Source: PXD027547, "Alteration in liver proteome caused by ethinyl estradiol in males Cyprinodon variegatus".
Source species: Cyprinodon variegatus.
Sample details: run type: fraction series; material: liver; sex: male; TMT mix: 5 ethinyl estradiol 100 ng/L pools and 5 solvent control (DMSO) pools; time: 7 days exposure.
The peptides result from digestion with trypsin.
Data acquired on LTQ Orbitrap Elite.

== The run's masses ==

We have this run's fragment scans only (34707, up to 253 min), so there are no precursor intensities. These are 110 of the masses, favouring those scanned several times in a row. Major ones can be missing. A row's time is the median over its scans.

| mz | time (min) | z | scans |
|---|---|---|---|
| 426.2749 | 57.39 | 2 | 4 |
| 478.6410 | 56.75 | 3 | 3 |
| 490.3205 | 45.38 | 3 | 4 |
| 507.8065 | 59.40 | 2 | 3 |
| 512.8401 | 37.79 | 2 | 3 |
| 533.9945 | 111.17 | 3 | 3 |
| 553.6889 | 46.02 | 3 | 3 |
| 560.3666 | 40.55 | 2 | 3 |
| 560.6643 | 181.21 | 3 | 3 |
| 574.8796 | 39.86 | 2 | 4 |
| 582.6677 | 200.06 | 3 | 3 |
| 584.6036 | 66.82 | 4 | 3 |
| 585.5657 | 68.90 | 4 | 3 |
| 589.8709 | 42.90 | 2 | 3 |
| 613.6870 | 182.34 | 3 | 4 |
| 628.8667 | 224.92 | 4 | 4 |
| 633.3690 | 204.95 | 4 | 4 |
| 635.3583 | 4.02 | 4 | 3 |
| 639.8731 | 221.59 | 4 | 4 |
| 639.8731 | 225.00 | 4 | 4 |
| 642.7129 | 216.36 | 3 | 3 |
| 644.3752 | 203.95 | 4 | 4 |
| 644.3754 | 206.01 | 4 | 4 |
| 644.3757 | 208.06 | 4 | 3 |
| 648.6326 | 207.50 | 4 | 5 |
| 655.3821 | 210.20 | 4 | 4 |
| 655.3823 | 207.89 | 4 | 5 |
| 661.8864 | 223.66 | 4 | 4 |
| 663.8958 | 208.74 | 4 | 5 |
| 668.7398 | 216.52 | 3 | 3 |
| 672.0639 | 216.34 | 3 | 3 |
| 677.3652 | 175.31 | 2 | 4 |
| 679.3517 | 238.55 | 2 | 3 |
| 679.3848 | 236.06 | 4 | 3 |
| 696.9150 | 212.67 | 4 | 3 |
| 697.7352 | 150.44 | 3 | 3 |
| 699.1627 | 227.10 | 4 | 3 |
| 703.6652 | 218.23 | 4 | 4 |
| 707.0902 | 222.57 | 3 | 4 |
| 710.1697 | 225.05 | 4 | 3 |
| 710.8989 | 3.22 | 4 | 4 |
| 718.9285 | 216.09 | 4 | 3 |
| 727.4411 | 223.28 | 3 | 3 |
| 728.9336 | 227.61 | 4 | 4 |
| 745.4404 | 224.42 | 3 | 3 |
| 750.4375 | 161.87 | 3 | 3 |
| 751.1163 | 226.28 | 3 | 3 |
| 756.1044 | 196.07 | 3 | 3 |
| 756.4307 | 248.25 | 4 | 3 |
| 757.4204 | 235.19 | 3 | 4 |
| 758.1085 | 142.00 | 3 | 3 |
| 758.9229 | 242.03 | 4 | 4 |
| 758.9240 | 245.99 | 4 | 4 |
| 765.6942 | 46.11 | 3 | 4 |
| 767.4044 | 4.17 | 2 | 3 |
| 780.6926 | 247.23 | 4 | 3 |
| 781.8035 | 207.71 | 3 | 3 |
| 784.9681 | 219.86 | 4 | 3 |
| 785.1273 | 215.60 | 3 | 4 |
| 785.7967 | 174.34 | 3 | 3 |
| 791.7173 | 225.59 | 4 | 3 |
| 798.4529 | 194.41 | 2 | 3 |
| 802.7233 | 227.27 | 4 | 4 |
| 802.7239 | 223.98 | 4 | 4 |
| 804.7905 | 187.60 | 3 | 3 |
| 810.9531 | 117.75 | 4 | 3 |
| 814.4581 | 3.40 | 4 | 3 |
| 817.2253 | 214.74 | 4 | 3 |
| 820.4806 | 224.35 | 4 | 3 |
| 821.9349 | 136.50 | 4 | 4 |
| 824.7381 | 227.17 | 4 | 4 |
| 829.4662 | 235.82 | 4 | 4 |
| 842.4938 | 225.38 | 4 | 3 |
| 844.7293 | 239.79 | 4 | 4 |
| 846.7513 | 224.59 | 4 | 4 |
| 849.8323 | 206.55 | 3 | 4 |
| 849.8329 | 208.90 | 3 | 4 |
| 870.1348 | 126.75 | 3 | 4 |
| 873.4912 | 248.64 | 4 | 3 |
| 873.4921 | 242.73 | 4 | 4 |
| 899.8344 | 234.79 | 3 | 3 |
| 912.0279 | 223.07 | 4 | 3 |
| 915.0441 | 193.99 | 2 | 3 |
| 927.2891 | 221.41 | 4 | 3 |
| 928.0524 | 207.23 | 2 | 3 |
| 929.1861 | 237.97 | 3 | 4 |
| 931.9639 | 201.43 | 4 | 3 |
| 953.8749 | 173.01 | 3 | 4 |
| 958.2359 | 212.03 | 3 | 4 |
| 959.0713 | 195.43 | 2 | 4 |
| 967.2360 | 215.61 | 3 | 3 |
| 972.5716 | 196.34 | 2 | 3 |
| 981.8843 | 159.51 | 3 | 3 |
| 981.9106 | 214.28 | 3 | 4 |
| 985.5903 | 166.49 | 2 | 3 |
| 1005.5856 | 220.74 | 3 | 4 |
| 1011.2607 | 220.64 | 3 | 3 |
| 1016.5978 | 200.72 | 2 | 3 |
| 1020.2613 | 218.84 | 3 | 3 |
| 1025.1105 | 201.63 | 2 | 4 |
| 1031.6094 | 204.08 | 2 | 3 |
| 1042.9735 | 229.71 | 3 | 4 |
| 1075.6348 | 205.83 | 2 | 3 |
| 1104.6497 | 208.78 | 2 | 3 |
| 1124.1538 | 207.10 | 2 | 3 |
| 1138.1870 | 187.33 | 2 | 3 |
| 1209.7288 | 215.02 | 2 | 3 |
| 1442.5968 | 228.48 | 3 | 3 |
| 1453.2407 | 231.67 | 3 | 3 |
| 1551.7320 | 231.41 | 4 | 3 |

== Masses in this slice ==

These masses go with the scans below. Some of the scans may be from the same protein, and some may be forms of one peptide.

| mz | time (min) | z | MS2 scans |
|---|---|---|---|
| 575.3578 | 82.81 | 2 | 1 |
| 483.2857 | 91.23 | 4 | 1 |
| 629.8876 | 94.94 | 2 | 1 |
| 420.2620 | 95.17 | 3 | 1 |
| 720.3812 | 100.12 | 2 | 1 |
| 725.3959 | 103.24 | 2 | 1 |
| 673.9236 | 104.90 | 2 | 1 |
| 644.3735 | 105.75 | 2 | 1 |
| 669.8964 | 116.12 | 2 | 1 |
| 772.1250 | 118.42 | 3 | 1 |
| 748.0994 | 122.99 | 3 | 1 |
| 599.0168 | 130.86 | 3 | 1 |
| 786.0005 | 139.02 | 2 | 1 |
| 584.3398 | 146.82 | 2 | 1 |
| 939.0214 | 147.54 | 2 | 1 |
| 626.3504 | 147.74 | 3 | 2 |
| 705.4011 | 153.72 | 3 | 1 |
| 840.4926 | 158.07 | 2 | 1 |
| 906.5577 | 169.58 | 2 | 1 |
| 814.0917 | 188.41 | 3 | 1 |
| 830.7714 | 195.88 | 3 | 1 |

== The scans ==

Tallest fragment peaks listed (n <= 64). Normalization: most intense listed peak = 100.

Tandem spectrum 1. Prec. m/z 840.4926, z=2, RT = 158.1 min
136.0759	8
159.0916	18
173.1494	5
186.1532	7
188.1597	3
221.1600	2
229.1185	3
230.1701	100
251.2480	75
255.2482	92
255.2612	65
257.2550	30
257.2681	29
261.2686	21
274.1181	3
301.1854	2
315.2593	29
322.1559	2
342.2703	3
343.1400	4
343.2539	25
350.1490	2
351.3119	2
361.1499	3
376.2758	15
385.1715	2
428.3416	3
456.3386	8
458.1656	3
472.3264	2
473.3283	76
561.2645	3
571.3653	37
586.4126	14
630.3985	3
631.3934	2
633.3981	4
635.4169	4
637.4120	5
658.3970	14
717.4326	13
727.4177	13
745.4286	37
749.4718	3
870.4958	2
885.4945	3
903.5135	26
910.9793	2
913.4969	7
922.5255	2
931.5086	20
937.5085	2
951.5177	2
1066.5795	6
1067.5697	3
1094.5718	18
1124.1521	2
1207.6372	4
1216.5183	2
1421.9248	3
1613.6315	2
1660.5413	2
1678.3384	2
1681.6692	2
Ion assignments: 376.28 -> y1 | 473.33 -> y2 | 586.41 -> y3 | 749.47 -> y4 | 343.25 -> b1 | 456.34 -> b2 | 571.37 -> b3 | 658.40 -> b4 | 745.43 -> b5 | 931.51 -> b6 | 1094.57 -> b7 | 727.42 -> b5-H2O | 913.50 -> b6-H2O | 315.26 -> a1 | 428.34 -> a2 | 630.40 -> a4 | 717.43 -> a5 | 903.51 -> a6 | 1066.58 -> a7 | 343.14 -> SSW-H2O internal | 361.15 -> SSW internal | 136.08 -> imm. Y | 159.09 -> imm. W | 230.17 -> cleaved tag
Proposed sequence: (+229.16)-ILDSSWYLPK(+229.16) (confidence 99%)
Protein: Sulfurtransferase (A0A3Q2FFJ3)

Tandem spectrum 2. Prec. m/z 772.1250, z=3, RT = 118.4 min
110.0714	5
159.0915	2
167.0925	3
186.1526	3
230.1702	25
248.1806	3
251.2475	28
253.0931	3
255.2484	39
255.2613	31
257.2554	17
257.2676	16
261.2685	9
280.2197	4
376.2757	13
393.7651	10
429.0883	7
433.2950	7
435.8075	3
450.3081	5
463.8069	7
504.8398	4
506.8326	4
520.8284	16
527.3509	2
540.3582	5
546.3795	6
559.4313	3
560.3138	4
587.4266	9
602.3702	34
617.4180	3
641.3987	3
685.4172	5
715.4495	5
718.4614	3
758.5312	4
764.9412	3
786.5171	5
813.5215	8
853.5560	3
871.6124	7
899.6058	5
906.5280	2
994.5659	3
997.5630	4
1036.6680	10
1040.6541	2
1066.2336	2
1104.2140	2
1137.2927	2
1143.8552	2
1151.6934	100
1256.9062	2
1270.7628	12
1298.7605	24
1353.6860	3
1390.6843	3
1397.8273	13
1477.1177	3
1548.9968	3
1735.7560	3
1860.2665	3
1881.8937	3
Ion assignments: 376.28 -> y1 | 602.37 -> y3 | 715.45 -> y4 | 587.43 -> b1 | 786.52 -> b3 | 393.77 -> b3²⁺ | 899.61 -> b4 | 450.31 -> b4²⁺ | 1036.67 -> b5 | 1151.69 -> b6 | 1298.76 -> b7 | 1397.83 -> b8 | 764.94 -> b9²⁺ | 559.43 -> a1 | 758.53 -> a3 | 871.61 -> a4 | 1270.76 -> a7 | 253.09 -> HD internal | 110.07 -> imm. H | 230.17 -> cleaved tag
Proposed sequence: (+229.16)-K(+229.16)AQLHDFVMALPEK(+229.16) (confidence 99%)
Protein: Bile salt export pump (A0A3Q2CPU0)

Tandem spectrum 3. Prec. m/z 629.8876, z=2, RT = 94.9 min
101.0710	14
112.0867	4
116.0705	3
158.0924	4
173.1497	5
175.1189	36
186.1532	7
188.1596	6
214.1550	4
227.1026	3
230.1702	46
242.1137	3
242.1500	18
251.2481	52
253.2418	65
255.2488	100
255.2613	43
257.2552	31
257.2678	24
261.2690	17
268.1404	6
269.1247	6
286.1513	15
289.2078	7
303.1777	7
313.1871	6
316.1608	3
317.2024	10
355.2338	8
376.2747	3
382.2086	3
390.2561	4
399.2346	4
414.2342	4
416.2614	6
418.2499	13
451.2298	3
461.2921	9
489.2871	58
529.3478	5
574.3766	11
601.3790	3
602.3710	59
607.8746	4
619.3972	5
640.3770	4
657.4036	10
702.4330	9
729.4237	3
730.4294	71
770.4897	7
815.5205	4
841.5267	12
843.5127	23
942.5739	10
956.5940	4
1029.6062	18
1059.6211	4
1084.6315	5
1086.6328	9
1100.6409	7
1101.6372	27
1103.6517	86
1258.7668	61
Ion assignments: 175.12 -> y1 | 303.18 -> y2 | 416.26 -> y3 | 529.35 -> y4 | 657.40 -> y5 | 770.49 -> y6 | 841.53 -> y7 | 942.57 -> y8 | 317.20 -> b1 | 418.25 -> b2 | 489.29 -> b3 | 602.37 -> b4 | 730.43 -> b5 | 843.51 -> b6 | 956.59 -> b7 | 158.09 -> y1-NH3 | 286.15 -> y2-NH3 | 399.23 -> y3-NH3 | 640.38 -> y5-NH3 | 289.21 -> a1 | 390.26 -> a2 | 461.29 -> a3 | 574.38 -> a4 | 702.43 -> a5 | 815.52 -> a6 | 1258.77 -> parent | 313.19 -> AIQ internal | 355.23 -> IQL internal | 414.23 -> TAIQ internal | 101.07 -> imm. Q | 112.09 -> imm. R-NH3 | 230.17 -> cleaved tag
Proposed sequence: (+229.16)-STAIQLIQR (confidence 99%)
Protein: Bile salt export pump (A0A3Q2CPU0)

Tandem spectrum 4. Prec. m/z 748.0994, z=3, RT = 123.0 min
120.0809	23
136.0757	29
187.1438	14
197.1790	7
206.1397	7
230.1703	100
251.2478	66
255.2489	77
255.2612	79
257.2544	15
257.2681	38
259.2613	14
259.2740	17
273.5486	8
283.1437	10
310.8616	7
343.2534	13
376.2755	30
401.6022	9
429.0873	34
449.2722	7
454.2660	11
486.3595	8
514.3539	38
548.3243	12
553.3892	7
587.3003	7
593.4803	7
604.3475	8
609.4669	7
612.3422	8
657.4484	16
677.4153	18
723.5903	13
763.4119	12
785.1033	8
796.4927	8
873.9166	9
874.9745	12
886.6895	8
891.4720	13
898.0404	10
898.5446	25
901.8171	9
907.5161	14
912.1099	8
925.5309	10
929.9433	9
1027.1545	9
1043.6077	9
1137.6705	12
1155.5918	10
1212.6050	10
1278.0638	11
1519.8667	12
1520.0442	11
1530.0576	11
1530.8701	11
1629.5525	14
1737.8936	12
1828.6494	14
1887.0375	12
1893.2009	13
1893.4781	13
Ion assignments: 376.28 -> y1 | 548.32 -> y3 | 763.41 -> y5 | 891.47 -> y6 | 514.35 -> b3 | 677.42 -> b4 | 925.53 -> b6 | 907.52 -> b6-H2O | 454.27 -> b6-H2O²⁺ | 486.36 -> a3 | 120.08 -> imm. F | 136.08 -> imm. Y | 230.17 -> cleaved tag
Proposed sequence: K(+229.16)GVYFTLVTLQSQGDK(+229.16) (confidence 90%)
Protein: Bile salt export pump (A0A3Q2CPU0)

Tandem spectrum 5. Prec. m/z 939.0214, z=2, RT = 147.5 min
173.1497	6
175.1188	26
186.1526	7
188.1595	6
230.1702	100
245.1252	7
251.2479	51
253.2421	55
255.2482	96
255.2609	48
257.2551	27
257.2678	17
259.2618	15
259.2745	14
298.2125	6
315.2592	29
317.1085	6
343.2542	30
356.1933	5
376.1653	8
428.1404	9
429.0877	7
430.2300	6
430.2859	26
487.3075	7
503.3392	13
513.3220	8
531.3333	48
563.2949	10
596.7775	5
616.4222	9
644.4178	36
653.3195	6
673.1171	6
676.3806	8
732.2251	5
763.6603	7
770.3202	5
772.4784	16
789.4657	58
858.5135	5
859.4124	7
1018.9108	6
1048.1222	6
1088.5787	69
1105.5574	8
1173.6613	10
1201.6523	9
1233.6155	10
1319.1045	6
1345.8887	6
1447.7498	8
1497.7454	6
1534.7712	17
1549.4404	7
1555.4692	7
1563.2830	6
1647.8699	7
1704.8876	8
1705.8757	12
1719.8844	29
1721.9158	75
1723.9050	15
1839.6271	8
Ion assignments: 175.12 -> y1 | 563.29 -> y5 | 676.38 -> y6 | 789.47 -> y7 | 1105.56 -> y10 | 1233.62 -> y11 | 1447.75 -> y13 | 1534.77 -> y14 | 343.25 -> b1 | 430.29 -> b2 | 531.33 -> b3 | 644.42 -> b4 | 772.48 -> b5 | 1088.58 -> b8 | 1201.65 -> b9 | 245.13 -> y2-NH3 | 376.17 -> y3-NH3 | 513.32 -> b3-H2O | 315.26 -> a1 | 503.34 -> a3 | 616.42 -> a4 | 1173.66 -> a9 | 298.21 -> IIA internal | 317.11 -> NSD internal | 356.19 -> IQN internal | 430.23 -> STIQ internal | 230.17 -> cleaved tag
Proposed sequence: (+229.16)-LSTIQNSDIIAVMSR (confidence 99%)
Protein: Bile salt export pump (A0A3Q2CPU0)

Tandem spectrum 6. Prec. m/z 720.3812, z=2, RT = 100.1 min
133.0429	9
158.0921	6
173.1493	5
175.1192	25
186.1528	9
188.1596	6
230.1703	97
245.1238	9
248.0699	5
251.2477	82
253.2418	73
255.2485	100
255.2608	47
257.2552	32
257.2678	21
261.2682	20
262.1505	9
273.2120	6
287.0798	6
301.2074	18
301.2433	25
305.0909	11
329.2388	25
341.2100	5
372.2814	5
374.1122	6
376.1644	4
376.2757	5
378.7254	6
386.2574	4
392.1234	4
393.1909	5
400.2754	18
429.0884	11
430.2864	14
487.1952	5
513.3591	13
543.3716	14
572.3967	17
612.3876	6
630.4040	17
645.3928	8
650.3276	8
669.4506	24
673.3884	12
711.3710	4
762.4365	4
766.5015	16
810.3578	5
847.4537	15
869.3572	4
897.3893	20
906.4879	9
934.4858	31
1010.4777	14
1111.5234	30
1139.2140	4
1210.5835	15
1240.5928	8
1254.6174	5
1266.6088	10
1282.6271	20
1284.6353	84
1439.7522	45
Ion assignments: 175.12 -> y1 | 262.15 -> y2 | 393.19 -> y3 | 650.33 -> y6 | 810.36 -> y7 | 897.39 -> y8 | 1010.48 -> y9 | 1111.52 -> y10 | 329.24 -> b1 | 430.29 -> b2 | 543.37 -> b3 | 630.40 -> b4 | 847.45 -> b6 | 934.49 -> b7 | 158.09 -> y1-NH3 | 245.12 -> y2-NH3 | 376.16 -> y3-NH3 | 612.39 -> b4-H2O | 301.24 -> a1 | 906.49 -> a7 | 711.37 -> parent-H2O²⁺ | 1439.75 -> parent | 287.08 -> SC(+57.02)G-H2O internal | 305.09 -> SC(+57.02)G internal | 392.12 -> SC(+57.02)GS internal | 133.04 -> imm. C(cam) | 230.17 -> cleaved tag
Proposed sequence: (+229.16)-VTLSC(+57.02)GSIMSR (confidence 99%)
Protein: Anaphylatoxin-like domain-containing protein (A0A3Q2DTA9)
Probable co-eluting peptide: (+229.16)-AVLC(+57.02)PPPVK(+229.16), charge 2, m/z 719.95; its peaks: 376.28 -> y1 | 400.28 -> b2 | 513.36 -> b3 | 572.40 -> y3 | 669.45 -> y4 | 673.39 -> b4 | 766.50 -> y5

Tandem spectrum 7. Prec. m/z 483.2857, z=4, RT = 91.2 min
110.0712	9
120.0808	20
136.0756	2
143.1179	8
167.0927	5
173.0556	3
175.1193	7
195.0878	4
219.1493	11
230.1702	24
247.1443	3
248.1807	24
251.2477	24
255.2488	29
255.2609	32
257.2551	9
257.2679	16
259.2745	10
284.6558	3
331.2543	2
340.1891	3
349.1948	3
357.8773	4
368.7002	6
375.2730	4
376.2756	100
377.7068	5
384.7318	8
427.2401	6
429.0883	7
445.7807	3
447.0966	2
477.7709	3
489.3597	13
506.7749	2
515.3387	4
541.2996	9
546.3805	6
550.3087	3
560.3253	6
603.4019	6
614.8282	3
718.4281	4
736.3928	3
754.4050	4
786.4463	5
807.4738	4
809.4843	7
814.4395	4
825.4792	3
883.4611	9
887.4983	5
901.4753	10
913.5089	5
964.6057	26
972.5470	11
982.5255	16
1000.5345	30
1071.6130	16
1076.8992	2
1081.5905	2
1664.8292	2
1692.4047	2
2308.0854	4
Ion assignments: 376.28 -> y1 | 489.36 -> y2 | 546.38 -> y3 | 603.40 -> y4 | 718.43 -> y5 | 814.44 -> b6 | 913.51 -> b7 | 1000.53 -> b8 | 550.31 -> b9²⁺ | 982.53 -> b8-H2O | 1081.59 -> b9-H2O | 541.30 -> b9-H2O²⁺ | 786.45 -> a6 | 972.55 -> a8 | 110.07 -> imm. H | 120.08 -> imm. F | 230.17 -> cleaved tag
Proposed sequence: (+229.16)-VFGHGSVSVLDGGLK(+229.16) (confidence 99%)
Protein: Sulfurtransferase (A0A3Q2FFJ3)

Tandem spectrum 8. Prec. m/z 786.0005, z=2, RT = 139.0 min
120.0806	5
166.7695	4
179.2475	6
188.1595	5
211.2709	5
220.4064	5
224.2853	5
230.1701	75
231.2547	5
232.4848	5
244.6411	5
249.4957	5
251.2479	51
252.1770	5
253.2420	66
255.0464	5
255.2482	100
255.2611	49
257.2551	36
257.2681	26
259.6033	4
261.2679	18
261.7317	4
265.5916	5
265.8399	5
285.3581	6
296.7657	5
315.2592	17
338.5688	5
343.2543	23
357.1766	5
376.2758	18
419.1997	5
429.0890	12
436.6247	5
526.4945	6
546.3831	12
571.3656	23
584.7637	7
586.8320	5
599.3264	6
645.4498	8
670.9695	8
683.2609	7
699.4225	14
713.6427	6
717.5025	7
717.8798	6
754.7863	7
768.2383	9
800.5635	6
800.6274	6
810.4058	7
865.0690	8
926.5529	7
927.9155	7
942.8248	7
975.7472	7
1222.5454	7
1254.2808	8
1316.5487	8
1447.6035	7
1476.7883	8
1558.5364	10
Ion assignments: 376.28 -> y1 | 546.38 -> y3 | 645.45 -> y4 | 343.25 -> b1 | 571.37 -> b3 | 699.42 -> b4 | 926.55 -> b6 | 315.26 -> a1 | 230.17 -> cleaved tag
Proposed sequence: (+229.16)-ILDQLNVAVK(+229.16) (confidence 90%)
Protein: Bile salt export pump (A0A3Q2CPU0)

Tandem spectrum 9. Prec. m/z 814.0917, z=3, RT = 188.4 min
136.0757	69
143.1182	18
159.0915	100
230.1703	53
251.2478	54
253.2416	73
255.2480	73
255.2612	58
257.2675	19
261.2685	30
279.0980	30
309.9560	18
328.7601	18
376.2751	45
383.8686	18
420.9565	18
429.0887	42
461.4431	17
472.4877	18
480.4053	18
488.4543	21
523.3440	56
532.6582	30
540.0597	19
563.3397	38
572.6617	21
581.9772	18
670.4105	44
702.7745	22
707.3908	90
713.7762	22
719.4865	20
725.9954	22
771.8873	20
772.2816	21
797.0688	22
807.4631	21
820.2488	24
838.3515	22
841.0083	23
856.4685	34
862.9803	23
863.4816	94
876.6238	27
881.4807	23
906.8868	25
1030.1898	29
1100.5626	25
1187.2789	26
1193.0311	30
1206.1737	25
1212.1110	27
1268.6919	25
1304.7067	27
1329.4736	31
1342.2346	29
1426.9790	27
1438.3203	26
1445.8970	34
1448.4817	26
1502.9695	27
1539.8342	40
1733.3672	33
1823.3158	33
Ion assignments: 376.28 -> y1 | 523.34 -> y2 | 670.41 -> y3 | 856.47 -> y5 | 563.34 -> b3 | 707.39 -> b5 | 863.48 -> b7 | 136.08 -> imm. Y | 159.09 -> imm. W | 230.17 -> cleaved tag
Proposed sequence: (+229.16)-LGYSGVGLYDGSWGEFFK(+229.16) (confidence 90%)
Protein: Sulfurtransferase (A0A3Q2FFJ3)

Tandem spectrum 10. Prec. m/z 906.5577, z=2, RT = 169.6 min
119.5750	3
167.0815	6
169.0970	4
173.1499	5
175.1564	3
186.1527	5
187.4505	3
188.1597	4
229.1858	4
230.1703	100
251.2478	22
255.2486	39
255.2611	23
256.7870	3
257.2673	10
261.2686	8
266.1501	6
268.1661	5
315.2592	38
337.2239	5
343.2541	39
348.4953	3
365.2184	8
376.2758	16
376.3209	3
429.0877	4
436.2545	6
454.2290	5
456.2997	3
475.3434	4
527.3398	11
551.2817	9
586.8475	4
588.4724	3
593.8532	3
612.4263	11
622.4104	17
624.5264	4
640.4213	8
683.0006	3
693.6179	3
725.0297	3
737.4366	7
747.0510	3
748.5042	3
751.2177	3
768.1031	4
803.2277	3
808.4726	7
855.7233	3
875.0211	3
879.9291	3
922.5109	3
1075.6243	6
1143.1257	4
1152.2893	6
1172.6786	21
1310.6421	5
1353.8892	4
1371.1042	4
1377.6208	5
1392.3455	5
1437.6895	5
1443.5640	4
Ion assignments: no assignments
Proposed sequence: unidentified

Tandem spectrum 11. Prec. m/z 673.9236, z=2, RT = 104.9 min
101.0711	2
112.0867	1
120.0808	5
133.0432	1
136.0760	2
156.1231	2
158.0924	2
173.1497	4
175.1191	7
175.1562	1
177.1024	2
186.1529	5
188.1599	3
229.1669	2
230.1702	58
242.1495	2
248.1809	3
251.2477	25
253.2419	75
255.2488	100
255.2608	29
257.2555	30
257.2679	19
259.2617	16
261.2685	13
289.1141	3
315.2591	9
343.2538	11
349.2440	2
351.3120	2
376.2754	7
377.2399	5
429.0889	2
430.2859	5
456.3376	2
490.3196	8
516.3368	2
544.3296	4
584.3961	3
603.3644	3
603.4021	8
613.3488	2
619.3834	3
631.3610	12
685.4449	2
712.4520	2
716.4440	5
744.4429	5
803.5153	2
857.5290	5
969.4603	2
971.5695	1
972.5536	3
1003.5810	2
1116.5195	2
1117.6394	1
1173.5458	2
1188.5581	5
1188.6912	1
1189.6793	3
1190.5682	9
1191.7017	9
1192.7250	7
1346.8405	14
Ion assignments: 376.28 -> y1 | 490.32 -> y2 | 603.40 -> y3 | 803.52 -> y5 | 343.25 -> b1 | 430.29 -> b2 | 544.33 -> b3 | 631.36 -> b4 | 744.44 -> b5 | 857.53 -> b6 | 971.57 -> b7 | 613.35 -> b4-H2O | 315.26 -> a1 | 516.34 -> a3 | 603.36 -> a4 | 1346.84 -> parent | 230.17 -> cleaved tag
Proposed sequence: (+229.16)-LSNSILNK(+229.16) (confidence 90%)
Protein: Si:ch211-93g23.2 (A0A3Q2GIB9)

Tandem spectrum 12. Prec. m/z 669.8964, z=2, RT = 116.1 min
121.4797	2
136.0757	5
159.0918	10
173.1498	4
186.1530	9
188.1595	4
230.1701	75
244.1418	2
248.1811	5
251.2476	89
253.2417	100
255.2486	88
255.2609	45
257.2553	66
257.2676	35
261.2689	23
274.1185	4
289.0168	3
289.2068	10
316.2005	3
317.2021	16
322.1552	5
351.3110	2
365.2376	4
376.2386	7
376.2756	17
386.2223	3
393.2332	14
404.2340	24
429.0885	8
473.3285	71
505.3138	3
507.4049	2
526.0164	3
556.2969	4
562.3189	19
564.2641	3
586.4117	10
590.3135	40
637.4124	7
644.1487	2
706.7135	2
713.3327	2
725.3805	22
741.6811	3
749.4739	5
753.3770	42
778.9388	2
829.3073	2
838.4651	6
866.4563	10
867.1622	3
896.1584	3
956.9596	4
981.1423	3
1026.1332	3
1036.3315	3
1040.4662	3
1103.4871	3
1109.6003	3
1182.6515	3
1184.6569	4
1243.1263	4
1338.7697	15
Compared with scan 1, the neutral mass is about 341.19 Da lighter. Recurring here: that scan's y1, y2, y3 and y4. Shifted by that mass: that scan's b4 to 317.20 (b1 here), b5 to 404.23 (b2 here), b6 to 590.31 (b3 here), b7 to 753.38 (b4 here).
Ion assignments: 376.28 -> y1 | 473.33 -> y2 | 586.41 -> y3 | 749.47 -> y4 | 317.20 -> b1 | 404.23 -> b2 | 590.31 -> b3 | 753.38 -> b4 | 866.46 -> b5 | 386.22 -> b2-H2O | 289.21 -> a1 | 376.24 -> a2 | 562.32 -> a3 | 725.38 -> a4 | 838.47 -> a5 | 136.08 -> imm. Y | 159.09 -> imm. W | 230.17 -> cleaved tag
Proposed sequence: (+229.16)-SSWYLPK(+229.16) (confidence 99%)
Protein: Sulfurtransferase (A0A3Q2FFJ3)

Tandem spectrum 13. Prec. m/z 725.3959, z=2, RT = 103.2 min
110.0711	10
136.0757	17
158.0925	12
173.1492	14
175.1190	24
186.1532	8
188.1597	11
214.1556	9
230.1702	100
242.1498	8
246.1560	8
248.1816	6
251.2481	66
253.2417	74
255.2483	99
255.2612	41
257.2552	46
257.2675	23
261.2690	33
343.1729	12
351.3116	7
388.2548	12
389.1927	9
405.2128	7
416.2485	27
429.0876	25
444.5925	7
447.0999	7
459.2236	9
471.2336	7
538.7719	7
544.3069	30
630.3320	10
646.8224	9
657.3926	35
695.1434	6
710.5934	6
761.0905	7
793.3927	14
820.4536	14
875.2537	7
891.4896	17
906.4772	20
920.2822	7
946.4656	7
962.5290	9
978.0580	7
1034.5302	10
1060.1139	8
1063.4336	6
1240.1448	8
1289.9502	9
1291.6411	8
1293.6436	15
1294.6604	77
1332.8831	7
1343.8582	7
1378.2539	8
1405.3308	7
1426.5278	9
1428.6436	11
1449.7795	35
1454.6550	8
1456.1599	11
Ion assignments: 175.12 -> y1 | 246.16 -> y2 | 630.33 -> y6 | 793.39 -> y7 | 906.48 -> y8 | 1034.53 -> y9 | 416.25 -> b1 | 544.31 -> b2 | 657.39 -> b3 | 820.45 -> b4 | 891.49 -> b5 | 962.53 -> b6 | 158.09 -> y1-NH3 | 343.17 -> y3-NH3 | 471.23 -> y4-NH3 | 388.25 -> a1 | 1449.78 -> parent | 405.21 -> QLY internal | 136.08 -> imm. Y | 230.17 -> cleaved tag
Proposed sequence: (+229.16)-WQLYAAQNAR (confidence 99%)
Protein: CLPTM1 regulator of GABA type A receptor forward trafficking (A0A3Q2CFI3)

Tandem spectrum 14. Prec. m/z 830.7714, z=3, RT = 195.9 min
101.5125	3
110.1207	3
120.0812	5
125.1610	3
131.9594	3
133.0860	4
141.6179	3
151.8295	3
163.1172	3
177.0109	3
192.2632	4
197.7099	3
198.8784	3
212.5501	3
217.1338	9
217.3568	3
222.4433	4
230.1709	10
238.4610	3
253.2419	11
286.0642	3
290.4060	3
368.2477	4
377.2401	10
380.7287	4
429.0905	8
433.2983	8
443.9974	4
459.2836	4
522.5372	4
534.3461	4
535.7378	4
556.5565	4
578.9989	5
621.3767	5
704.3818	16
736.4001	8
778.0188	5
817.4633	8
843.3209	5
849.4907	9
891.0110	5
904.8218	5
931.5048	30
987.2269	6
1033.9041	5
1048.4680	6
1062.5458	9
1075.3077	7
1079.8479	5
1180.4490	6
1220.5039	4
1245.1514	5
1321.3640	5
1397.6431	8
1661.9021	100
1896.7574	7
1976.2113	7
Ion assignments: 433.30 -> y2 | 534.35 -> y3 | 621.38 -> y4 | 736.40 -> y5 | 849.49 -> y6 | 377.24 -> b1 | 704.38 -> b4 | 817.46 -> b5 | 931.50 -> b6 | 1062.55 -> b7 | 120.08 -> imm. F | 230.17 -> cleaved tag
Proposed sequence: (+229.16)-FPETINMPFTSFLDSTGK(+229.16) (confidence 99%)
Protein: Sulfurtransferase (A0A3Q2FFJ3)

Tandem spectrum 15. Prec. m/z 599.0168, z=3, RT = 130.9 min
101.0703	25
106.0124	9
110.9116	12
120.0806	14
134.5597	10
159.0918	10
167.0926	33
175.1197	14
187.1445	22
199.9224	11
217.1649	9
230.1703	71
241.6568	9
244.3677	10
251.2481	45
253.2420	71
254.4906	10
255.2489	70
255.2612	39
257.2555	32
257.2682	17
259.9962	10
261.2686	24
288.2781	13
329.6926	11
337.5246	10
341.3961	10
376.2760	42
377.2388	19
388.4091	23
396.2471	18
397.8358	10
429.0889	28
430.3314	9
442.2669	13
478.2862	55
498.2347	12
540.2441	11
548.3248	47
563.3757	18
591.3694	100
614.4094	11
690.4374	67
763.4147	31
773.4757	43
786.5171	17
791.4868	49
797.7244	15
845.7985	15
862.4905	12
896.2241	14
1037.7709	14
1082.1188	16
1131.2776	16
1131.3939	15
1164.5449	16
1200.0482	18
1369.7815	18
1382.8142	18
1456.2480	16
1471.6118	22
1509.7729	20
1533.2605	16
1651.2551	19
Relative to scan 4, the neutral mass is about 447.25 Da lighter. Shared peaks include that scan's y1, y3 and y5. Shifted by that mass: scan 4's b6 to 478.29 (b2 here).
Ion assignments: 376.28 -> y1 | 548.32 -> y3 | 763.41 -> y5 | 377.24 -> b1 | 478.29 -> b2 | 591.37 -> b3 | 690.44 -> b4 | 791.49 -> b5 | 329.69 -> y4-H2O²⁺ | 773.48 -> b5-H2O | 563.38 -> a3 | 442.27 -> VTLQ internal | 101.07 -> imm. Q | 120.08 -> imm. F | 230.17 -> cleaved tag
Proposed sequence: (+229.16)-FTLVTLQSQGDK(+229.16) (confidence 99%)
Protein: Bile salt export pump (A0A3Q2CPU0)

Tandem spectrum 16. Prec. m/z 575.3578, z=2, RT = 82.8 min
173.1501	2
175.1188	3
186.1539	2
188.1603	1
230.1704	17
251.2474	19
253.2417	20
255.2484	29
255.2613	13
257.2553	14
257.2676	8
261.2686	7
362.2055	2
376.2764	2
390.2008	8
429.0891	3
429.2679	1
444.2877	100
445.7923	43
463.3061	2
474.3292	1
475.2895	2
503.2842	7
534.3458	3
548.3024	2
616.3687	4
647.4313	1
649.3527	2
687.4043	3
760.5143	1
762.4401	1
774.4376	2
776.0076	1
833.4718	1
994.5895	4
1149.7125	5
Ion assignments: 175.12 -> y1 | 760.51 -> y6 | 390.20 -> b1 | 503.28 -> b2 | 616.37 -> b3 | 362.21 -> a1 | 475.29 -> a2 | 230.17 -> cleaved tag
Proposed sequence: (+229.16)-C(+57.02)LLLFVR (confidence 60%) / another sequence or form (confidence 40%)
Protein: Tetraspanin (A0A3Q2DJU0), if the peptide is right

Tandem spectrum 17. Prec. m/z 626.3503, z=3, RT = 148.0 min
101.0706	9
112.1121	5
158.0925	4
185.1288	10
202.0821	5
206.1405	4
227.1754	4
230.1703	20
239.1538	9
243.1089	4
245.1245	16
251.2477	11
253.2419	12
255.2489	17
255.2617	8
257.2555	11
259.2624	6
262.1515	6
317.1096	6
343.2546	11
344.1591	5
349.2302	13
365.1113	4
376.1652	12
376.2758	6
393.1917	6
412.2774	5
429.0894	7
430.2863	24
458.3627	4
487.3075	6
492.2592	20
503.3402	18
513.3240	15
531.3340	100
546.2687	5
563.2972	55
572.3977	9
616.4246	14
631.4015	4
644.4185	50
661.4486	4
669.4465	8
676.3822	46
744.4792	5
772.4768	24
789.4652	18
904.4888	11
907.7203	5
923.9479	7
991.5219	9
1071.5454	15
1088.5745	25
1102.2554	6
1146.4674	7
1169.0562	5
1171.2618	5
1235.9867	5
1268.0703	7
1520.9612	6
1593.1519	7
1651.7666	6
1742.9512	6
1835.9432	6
Same neutral mass as scan 5, in a different charge state and at about the same time. Shared peaks include scan 5's b2, b3, b4, b5, b8, y5, y6 and y7.
Ion assignments: 262.15 -> y2 | 393.19 -> y3 | 492.26 -> y4 | 563.30 -> y5 | 676.38 -> y6 | 789.47 -> y7 | 904.49 -> y8 | 991.52 -> y9 | 343.25 -> b1 | 430.29 -> b2 | 531.33 -> b3 | 644.42 -> b4 | 772.48 -> b5 | 1088.57 -> b8 | 158.09 -> y1-NH3 | 245.12 -> y2-NH3 | 376.17 -> y3-NH3 | 546.27 -> y5-NH3 | 412.28 -> b2-H2O | 513.32 -> b3-H2O | 1071.55 -> b8-NH3 | 503.34 -> a3 | 616.42 -> a4 | 744.48 -> a5 | 185.13 -> IA internal | 202.08 -> NS internal | 227.18 -> II internal | 243.11 -> QN internal | 317.11 -> NSD internal | 101.07 -> imm. Q | 230.17 -> cleaved tag
Proposed sequence: (+229.16)-LSTIQNSDIIAVMSR (confidence 99%)
Protein: Bile salt export pump (A0A3Q2CPU0)

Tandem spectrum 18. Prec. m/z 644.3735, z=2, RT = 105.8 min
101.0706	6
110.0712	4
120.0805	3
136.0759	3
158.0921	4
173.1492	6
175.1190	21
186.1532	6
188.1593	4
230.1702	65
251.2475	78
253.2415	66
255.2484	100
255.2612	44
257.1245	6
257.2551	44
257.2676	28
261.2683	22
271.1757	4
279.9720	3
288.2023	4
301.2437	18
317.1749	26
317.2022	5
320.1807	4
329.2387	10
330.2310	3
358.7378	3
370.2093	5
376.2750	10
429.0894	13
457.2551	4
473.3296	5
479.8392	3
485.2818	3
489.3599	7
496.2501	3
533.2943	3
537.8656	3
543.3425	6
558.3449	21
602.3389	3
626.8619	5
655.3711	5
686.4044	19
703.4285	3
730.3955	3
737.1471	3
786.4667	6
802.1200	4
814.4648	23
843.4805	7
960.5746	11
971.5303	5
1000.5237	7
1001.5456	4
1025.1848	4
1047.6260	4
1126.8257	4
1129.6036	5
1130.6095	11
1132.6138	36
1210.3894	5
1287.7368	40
Ion assignments: 175.12 -> y1 | 288.20 -> y2 | 602.34 -> y4 | 730.40 -> y5 | 843.48 -> y6 | 971.53 -> y7 | 317.20 -> b1 | 558.34 -> b3 | 686.40 -> b4 | 814.46 -> b5 | 1000.52 -> b6 | 158.09 -> y1-NH3 | 271.18 -> y2-NH3 | 457.26 -> y3-NH3 | 786.47 -> a5 | 1287.74 -> parent | 101.07 -> imm. Q | 230.17 -> cleaved tag
Proposed sequence: (+229.16)-SQLQQWIR (confidence 90%)
Protein: Torsin (A0A3Q2CRN0)

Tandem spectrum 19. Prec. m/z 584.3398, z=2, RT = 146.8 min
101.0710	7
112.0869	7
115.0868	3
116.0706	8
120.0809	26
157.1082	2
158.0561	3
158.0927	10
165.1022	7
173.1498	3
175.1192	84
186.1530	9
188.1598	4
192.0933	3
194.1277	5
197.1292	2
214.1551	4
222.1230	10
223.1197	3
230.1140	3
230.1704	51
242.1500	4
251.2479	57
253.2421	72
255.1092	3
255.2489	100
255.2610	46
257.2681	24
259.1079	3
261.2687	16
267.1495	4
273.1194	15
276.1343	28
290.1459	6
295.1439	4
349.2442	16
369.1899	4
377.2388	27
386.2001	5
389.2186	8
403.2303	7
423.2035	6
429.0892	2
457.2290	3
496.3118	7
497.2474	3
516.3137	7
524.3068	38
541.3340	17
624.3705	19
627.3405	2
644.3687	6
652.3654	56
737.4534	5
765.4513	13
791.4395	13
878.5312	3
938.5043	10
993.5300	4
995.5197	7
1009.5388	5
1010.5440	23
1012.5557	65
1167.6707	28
Ion assignments: 175.12 -> y1 | 290.15 -> y2 | 403.23 -> y3 | 516.31 -> y4 | 644.37 -> y5 | 791.44 -> y6 | 377.24 -> b1 | 524.31 -> b2 | 652.37 -> b3 | 765.45 -> b4 | 878.53 -> b5 | 157.11 -> y1-H2O | 158.09 -> y1-NH3 | 273.12 -> y2-NH3 | 386.20 -> y3-NH3 | 627.34 -> y5-NH3 | 349.24 -> a1 | 496.31 -> a2 | 624.37 -> a3 | 737.45 -> a4 | 1167.67 -> parent | 389.22 -> FQL internal | 101.07 -> imm. Q | 112.09 -> imm. R-NH3 | 120.08 -> imm. F | 230.17 -> cleaved tag
Proposed sequence: (+229.16)-FFQLLDR (confidence 99%)
Protein: Bile salt export pump (A0A3Q2CPU0)

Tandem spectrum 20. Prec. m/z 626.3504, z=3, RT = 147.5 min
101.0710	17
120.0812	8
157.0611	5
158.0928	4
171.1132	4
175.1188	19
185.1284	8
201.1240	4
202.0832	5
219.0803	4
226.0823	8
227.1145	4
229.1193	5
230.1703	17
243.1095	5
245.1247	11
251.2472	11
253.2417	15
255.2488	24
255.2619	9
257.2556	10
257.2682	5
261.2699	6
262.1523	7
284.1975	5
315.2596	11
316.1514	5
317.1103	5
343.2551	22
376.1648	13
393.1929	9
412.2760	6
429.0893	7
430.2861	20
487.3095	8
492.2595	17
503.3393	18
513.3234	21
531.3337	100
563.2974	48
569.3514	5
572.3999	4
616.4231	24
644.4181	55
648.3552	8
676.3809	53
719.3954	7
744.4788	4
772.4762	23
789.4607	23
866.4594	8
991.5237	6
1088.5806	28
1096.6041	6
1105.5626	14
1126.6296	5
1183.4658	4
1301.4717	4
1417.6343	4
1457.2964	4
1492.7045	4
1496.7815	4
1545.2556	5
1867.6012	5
Same precursor as scan 17 and at about the same time. Shared peaks include that scan's b8, y2, y3, y4, y5, y6, y7 and y9.
Ion assignments: 175.12 -> y1 | 262.15 -> y2 | 393.19 -> y3 | 492.26 -> y4 | 563.30 -> y5 | 676.38 -> y6 | 789.46 -> y7 | 991.52 -> y9 | 1105.56 -> y10 | 343.26 -> b1 | 430.29 -> b2 | 531.33 -> b3 | 644.42 -> b4 | 772.48 -> b5 | 1088.58 -> b8 | 158.09 -> y1-NH3 | 245.12 -> y2-NH3 | 376.16 -> y3-NH3 | 412.28 -> b2-H2O | 513.32 -> b3-H2O | 315.26 -> a1 | 503.34 -> a3 | 616.42 -> a4 | 744.48 -> a5 | 171.11 -> AV internal | 185.13 -> IA internal | 201.12 -> DI-CO internal | 202.08 -> NS internal | 219.08 -> MS internal | 229.12 -> DI internal | 243.11 -> QN internal | 284.20 -> IAV internal | 316.15 -> SDI internal | 317.11 -> NSD internal | 101.07 -> imm. Q | 230.17 -> cleaved tag
Proposed sequence: (+229.16)-LSTIQNSDIIAVMSR (confidence 99%)
Protein: Bile salt export pump (A0A3Q2CPU0)

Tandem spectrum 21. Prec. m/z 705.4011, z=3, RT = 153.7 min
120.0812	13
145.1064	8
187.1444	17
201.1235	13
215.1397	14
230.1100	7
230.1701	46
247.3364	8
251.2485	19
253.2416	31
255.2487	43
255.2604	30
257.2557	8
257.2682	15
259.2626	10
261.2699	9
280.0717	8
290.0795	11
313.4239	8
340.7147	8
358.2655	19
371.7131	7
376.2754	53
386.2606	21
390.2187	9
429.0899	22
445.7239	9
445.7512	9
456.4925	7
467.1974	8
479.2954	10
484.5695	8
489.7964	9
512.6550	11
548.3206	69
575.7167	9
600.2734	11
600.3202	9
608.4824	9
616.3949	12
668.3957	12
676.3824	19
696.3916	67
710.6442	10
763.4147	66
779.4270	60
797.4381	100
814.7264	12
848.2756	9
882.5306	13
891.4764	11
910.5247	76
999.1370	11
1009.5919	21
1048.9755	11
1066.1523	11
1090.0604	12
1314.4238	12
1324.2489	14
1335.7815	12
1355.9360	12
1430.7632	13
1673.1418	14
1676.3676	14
Compared with scan 4, the neutral mass is about 128.09 Da lighter. Recurring here: that scan's y1, y3, y5 and y6. Shifted by that mass: that scan's b3 to 386.26 (b2 here), b6 to 797.44 (b5 here).
Ion assignments: 376.28 -> y1 | 548.32 -> y3 | 676.38 -> y4 | 763.41 -> y5 | 891.48 -> y6 | 386.26 -> b2 | 696.39 -> b4 | 797.44 -> b5 | 910.52 -> b6 | 1009.59 -> b7 | 779.43 -> b5-H2O | 358.27 -> a2 | 668.40 -> a4 | 882.53 -> a6 | 187.14 -> TL-CO internal | 201.12 -> VT internal | 215.14 -> TL internal | 120.08 -> imm. F | 230.17 -> cleaved tag
Proposed sequence: (+229.16)-GVYFTLVTLQSQGDK(+229.16) (confidence 99%)
Protein: Bile salt export pump (A0A3Q2CPU0)

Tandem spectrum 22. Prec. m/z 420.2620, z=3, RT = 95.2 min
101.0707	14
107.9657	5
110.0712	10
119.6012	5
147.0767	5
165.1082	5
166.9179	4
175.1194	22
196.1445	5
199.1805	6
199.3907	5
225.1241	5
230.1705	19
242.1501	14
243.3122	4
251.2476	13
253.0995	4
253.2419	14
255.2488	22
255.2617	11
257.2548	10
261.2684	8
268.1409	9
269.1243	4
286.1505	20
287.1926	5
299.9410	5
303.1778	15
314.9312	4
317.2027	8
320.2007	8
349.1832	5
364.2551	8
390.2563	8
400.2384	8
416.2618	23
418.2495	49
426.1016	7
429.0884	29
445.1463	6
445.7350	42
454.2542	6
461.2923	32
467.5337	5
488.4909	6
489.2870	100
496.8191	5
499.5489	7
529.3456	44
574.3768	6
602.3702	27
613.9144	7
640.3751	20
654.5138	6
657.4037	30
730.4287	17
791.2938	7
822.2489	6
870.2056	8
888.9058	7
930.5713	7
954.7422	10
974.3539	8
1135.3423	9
The same neutral mass as scan 3, at another charge and at about the same time. Shared peaks include scan 3's b3, b4, b5, y1, y2, y3, y4 and y5.
Ion assignments: 175.12 -> y1 | 303.18 -> y2 | 416.26 -> y3 | 529.35 -> y4 | 657.40 -> y5 | 317.20 -> b1 | 418.25 -> b2 | 489.29 -> b3 | 602.37 -> b4 | 730.43 -> b5 | 286.15 -> y2-NH3 | 640.38 -> y5-NH3 | 400.24 -> b2-H2O | 390.26 -> a2 | 461.29 -> a3 | 574.38 -> a4 | 242.15 -> IQ internal | 101.07 -> imm. Q | 230.17 -> cleaved tag
Proposed sequence: (+229.16)-STAIQLIQR (confidence 99%)
Protein: Bile salt export pump (A0A3Q2CPU0)

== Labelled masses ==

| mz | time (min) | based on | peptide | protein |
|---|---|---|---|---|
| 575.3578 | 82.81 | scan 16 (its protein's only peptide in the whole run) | (+229.16)-C(+57.02)LLLFVR (uncertain) | Tetraspanin (A0A3Q2DJU0), if the peptide is right (rests on one peptide) |
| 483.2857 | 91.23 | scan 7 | (+229.16)-VFGHGSVSVLDGGLK(+229.16) | Sulfurtransferase (A0A3Q2FFJ3) |
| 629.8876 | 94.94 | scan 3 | (+229.16)-STAIQLIQR | Bile salt export pump (A0A3Q2CPU0) |
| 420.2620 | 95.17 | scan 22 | (+229.16)-STAIQLIQR | Bile salt export pump (A0A3Q2CPU0) |
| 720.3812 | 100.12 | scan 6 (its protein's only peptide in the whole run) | (+229.16)-VTLSC(+57.02)GSIMSR | Anaphylatoxin-like domain-containing protein (A0A3Q2DTA9) (rests on one peptide) |
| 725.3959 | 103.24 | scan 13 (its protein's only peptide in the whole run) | (+229.16)-WQLYAAQNAR | CLPTM1 regulator of GABA type A receptor forward trafficking (A0A3Q2CFI3) (rests on one peptide) |
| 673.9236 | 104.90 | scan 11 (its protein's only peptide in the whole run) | (+229.16)-LSNSILNK(+229.16) | Si:ch211-93g23.2 (A0A3Q2GIB9) (rests on one peptide) |
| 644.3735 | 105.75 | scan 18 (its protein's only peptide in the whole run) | (+229.16)-SQLQQWIR | Torsin (A0A3Q2CRN0) (rests on one peptide) |
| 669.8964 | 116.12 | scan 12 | (+229.16)-SSWYLPK(+229.16) | Sulfurtransferase (A0A3Q2FFJ3) |
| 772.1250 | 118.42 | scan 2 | (+229.16)-K(+229.16)AQLHDFVMALPEK(+229.16) | Bile salt export pump (A0A3Q2CPU0) |
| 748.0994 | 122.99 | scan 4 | K(+229.16)GVYFTLVTLQSQGDK(+229.16) | Bile salt export pump (A0A3Q2CPU0) |
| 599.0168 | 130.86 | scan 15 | (+229.16)-FTLVTLQSQGDK(+229.16) | Bile salt export pump (A0A3Q2CPU0) |
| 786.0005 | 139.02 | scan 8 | (+229.16)-ILDQLNVAVK(+229.16) | Bile salt export pump (A0A3Q2CPU0) |
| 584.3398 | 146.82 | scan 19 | (+229.16)-FFQLLDR | Bile salt export pump (A0A3Q2CPU0) |
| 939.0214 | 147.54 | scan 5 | (+229.16)-LSTIQNSDIIAVMSR | Bile salt export pump (A0A3Q2CPU0) |
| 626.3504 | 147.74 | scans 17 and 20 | (+229.16)-LSTIQNSDIIAVMSR | Bile salt export pump (A0A3Q2CPU0) |
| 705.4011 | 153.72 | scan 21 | (+229.16)-GVYFTLVTLQSQGDK(+229.16) | Bile salt export pump (A0A3Q2CPU0) |
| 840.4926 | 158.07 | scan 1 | (+229.16)-ILDSSWYLPK(+229.16) | Sulfurtransferase (A0A3Q2FFJ3) |
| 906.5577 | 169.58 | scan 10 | unlabelled | - |
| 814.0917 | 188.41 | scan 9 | (+229.16)-LGYSGVGLYDGSWGEFFK(+229.16) | Sulfurtransferase (A0A3Q2FFJ3) |
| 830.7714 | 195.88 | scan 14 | (+229.16)-FPETINMPFTSFLDSTGK(+229.16) | Sulfurtransferase (A0A3Q2FFJ3) |

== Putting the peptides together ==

- Scans 1, 7, 9, 12 and 14: 5 peptides of Sulfurtransferase (A0A3Q2FFJ3). These scans cover residues 29-38, 117-131, 203-220 and 262-279 of its 295 residues.
- Scans 2, 3, 4, 5, 8, 15, 17, 19, 20, 21 and 22: 8 peptides of Bile salt export pump (A0A3Q2CPU0). These scans cover residues 452-461, 477-485, 662-677, 1025-1031, 1168-1181 and 1251-1265 of its 1295 residues.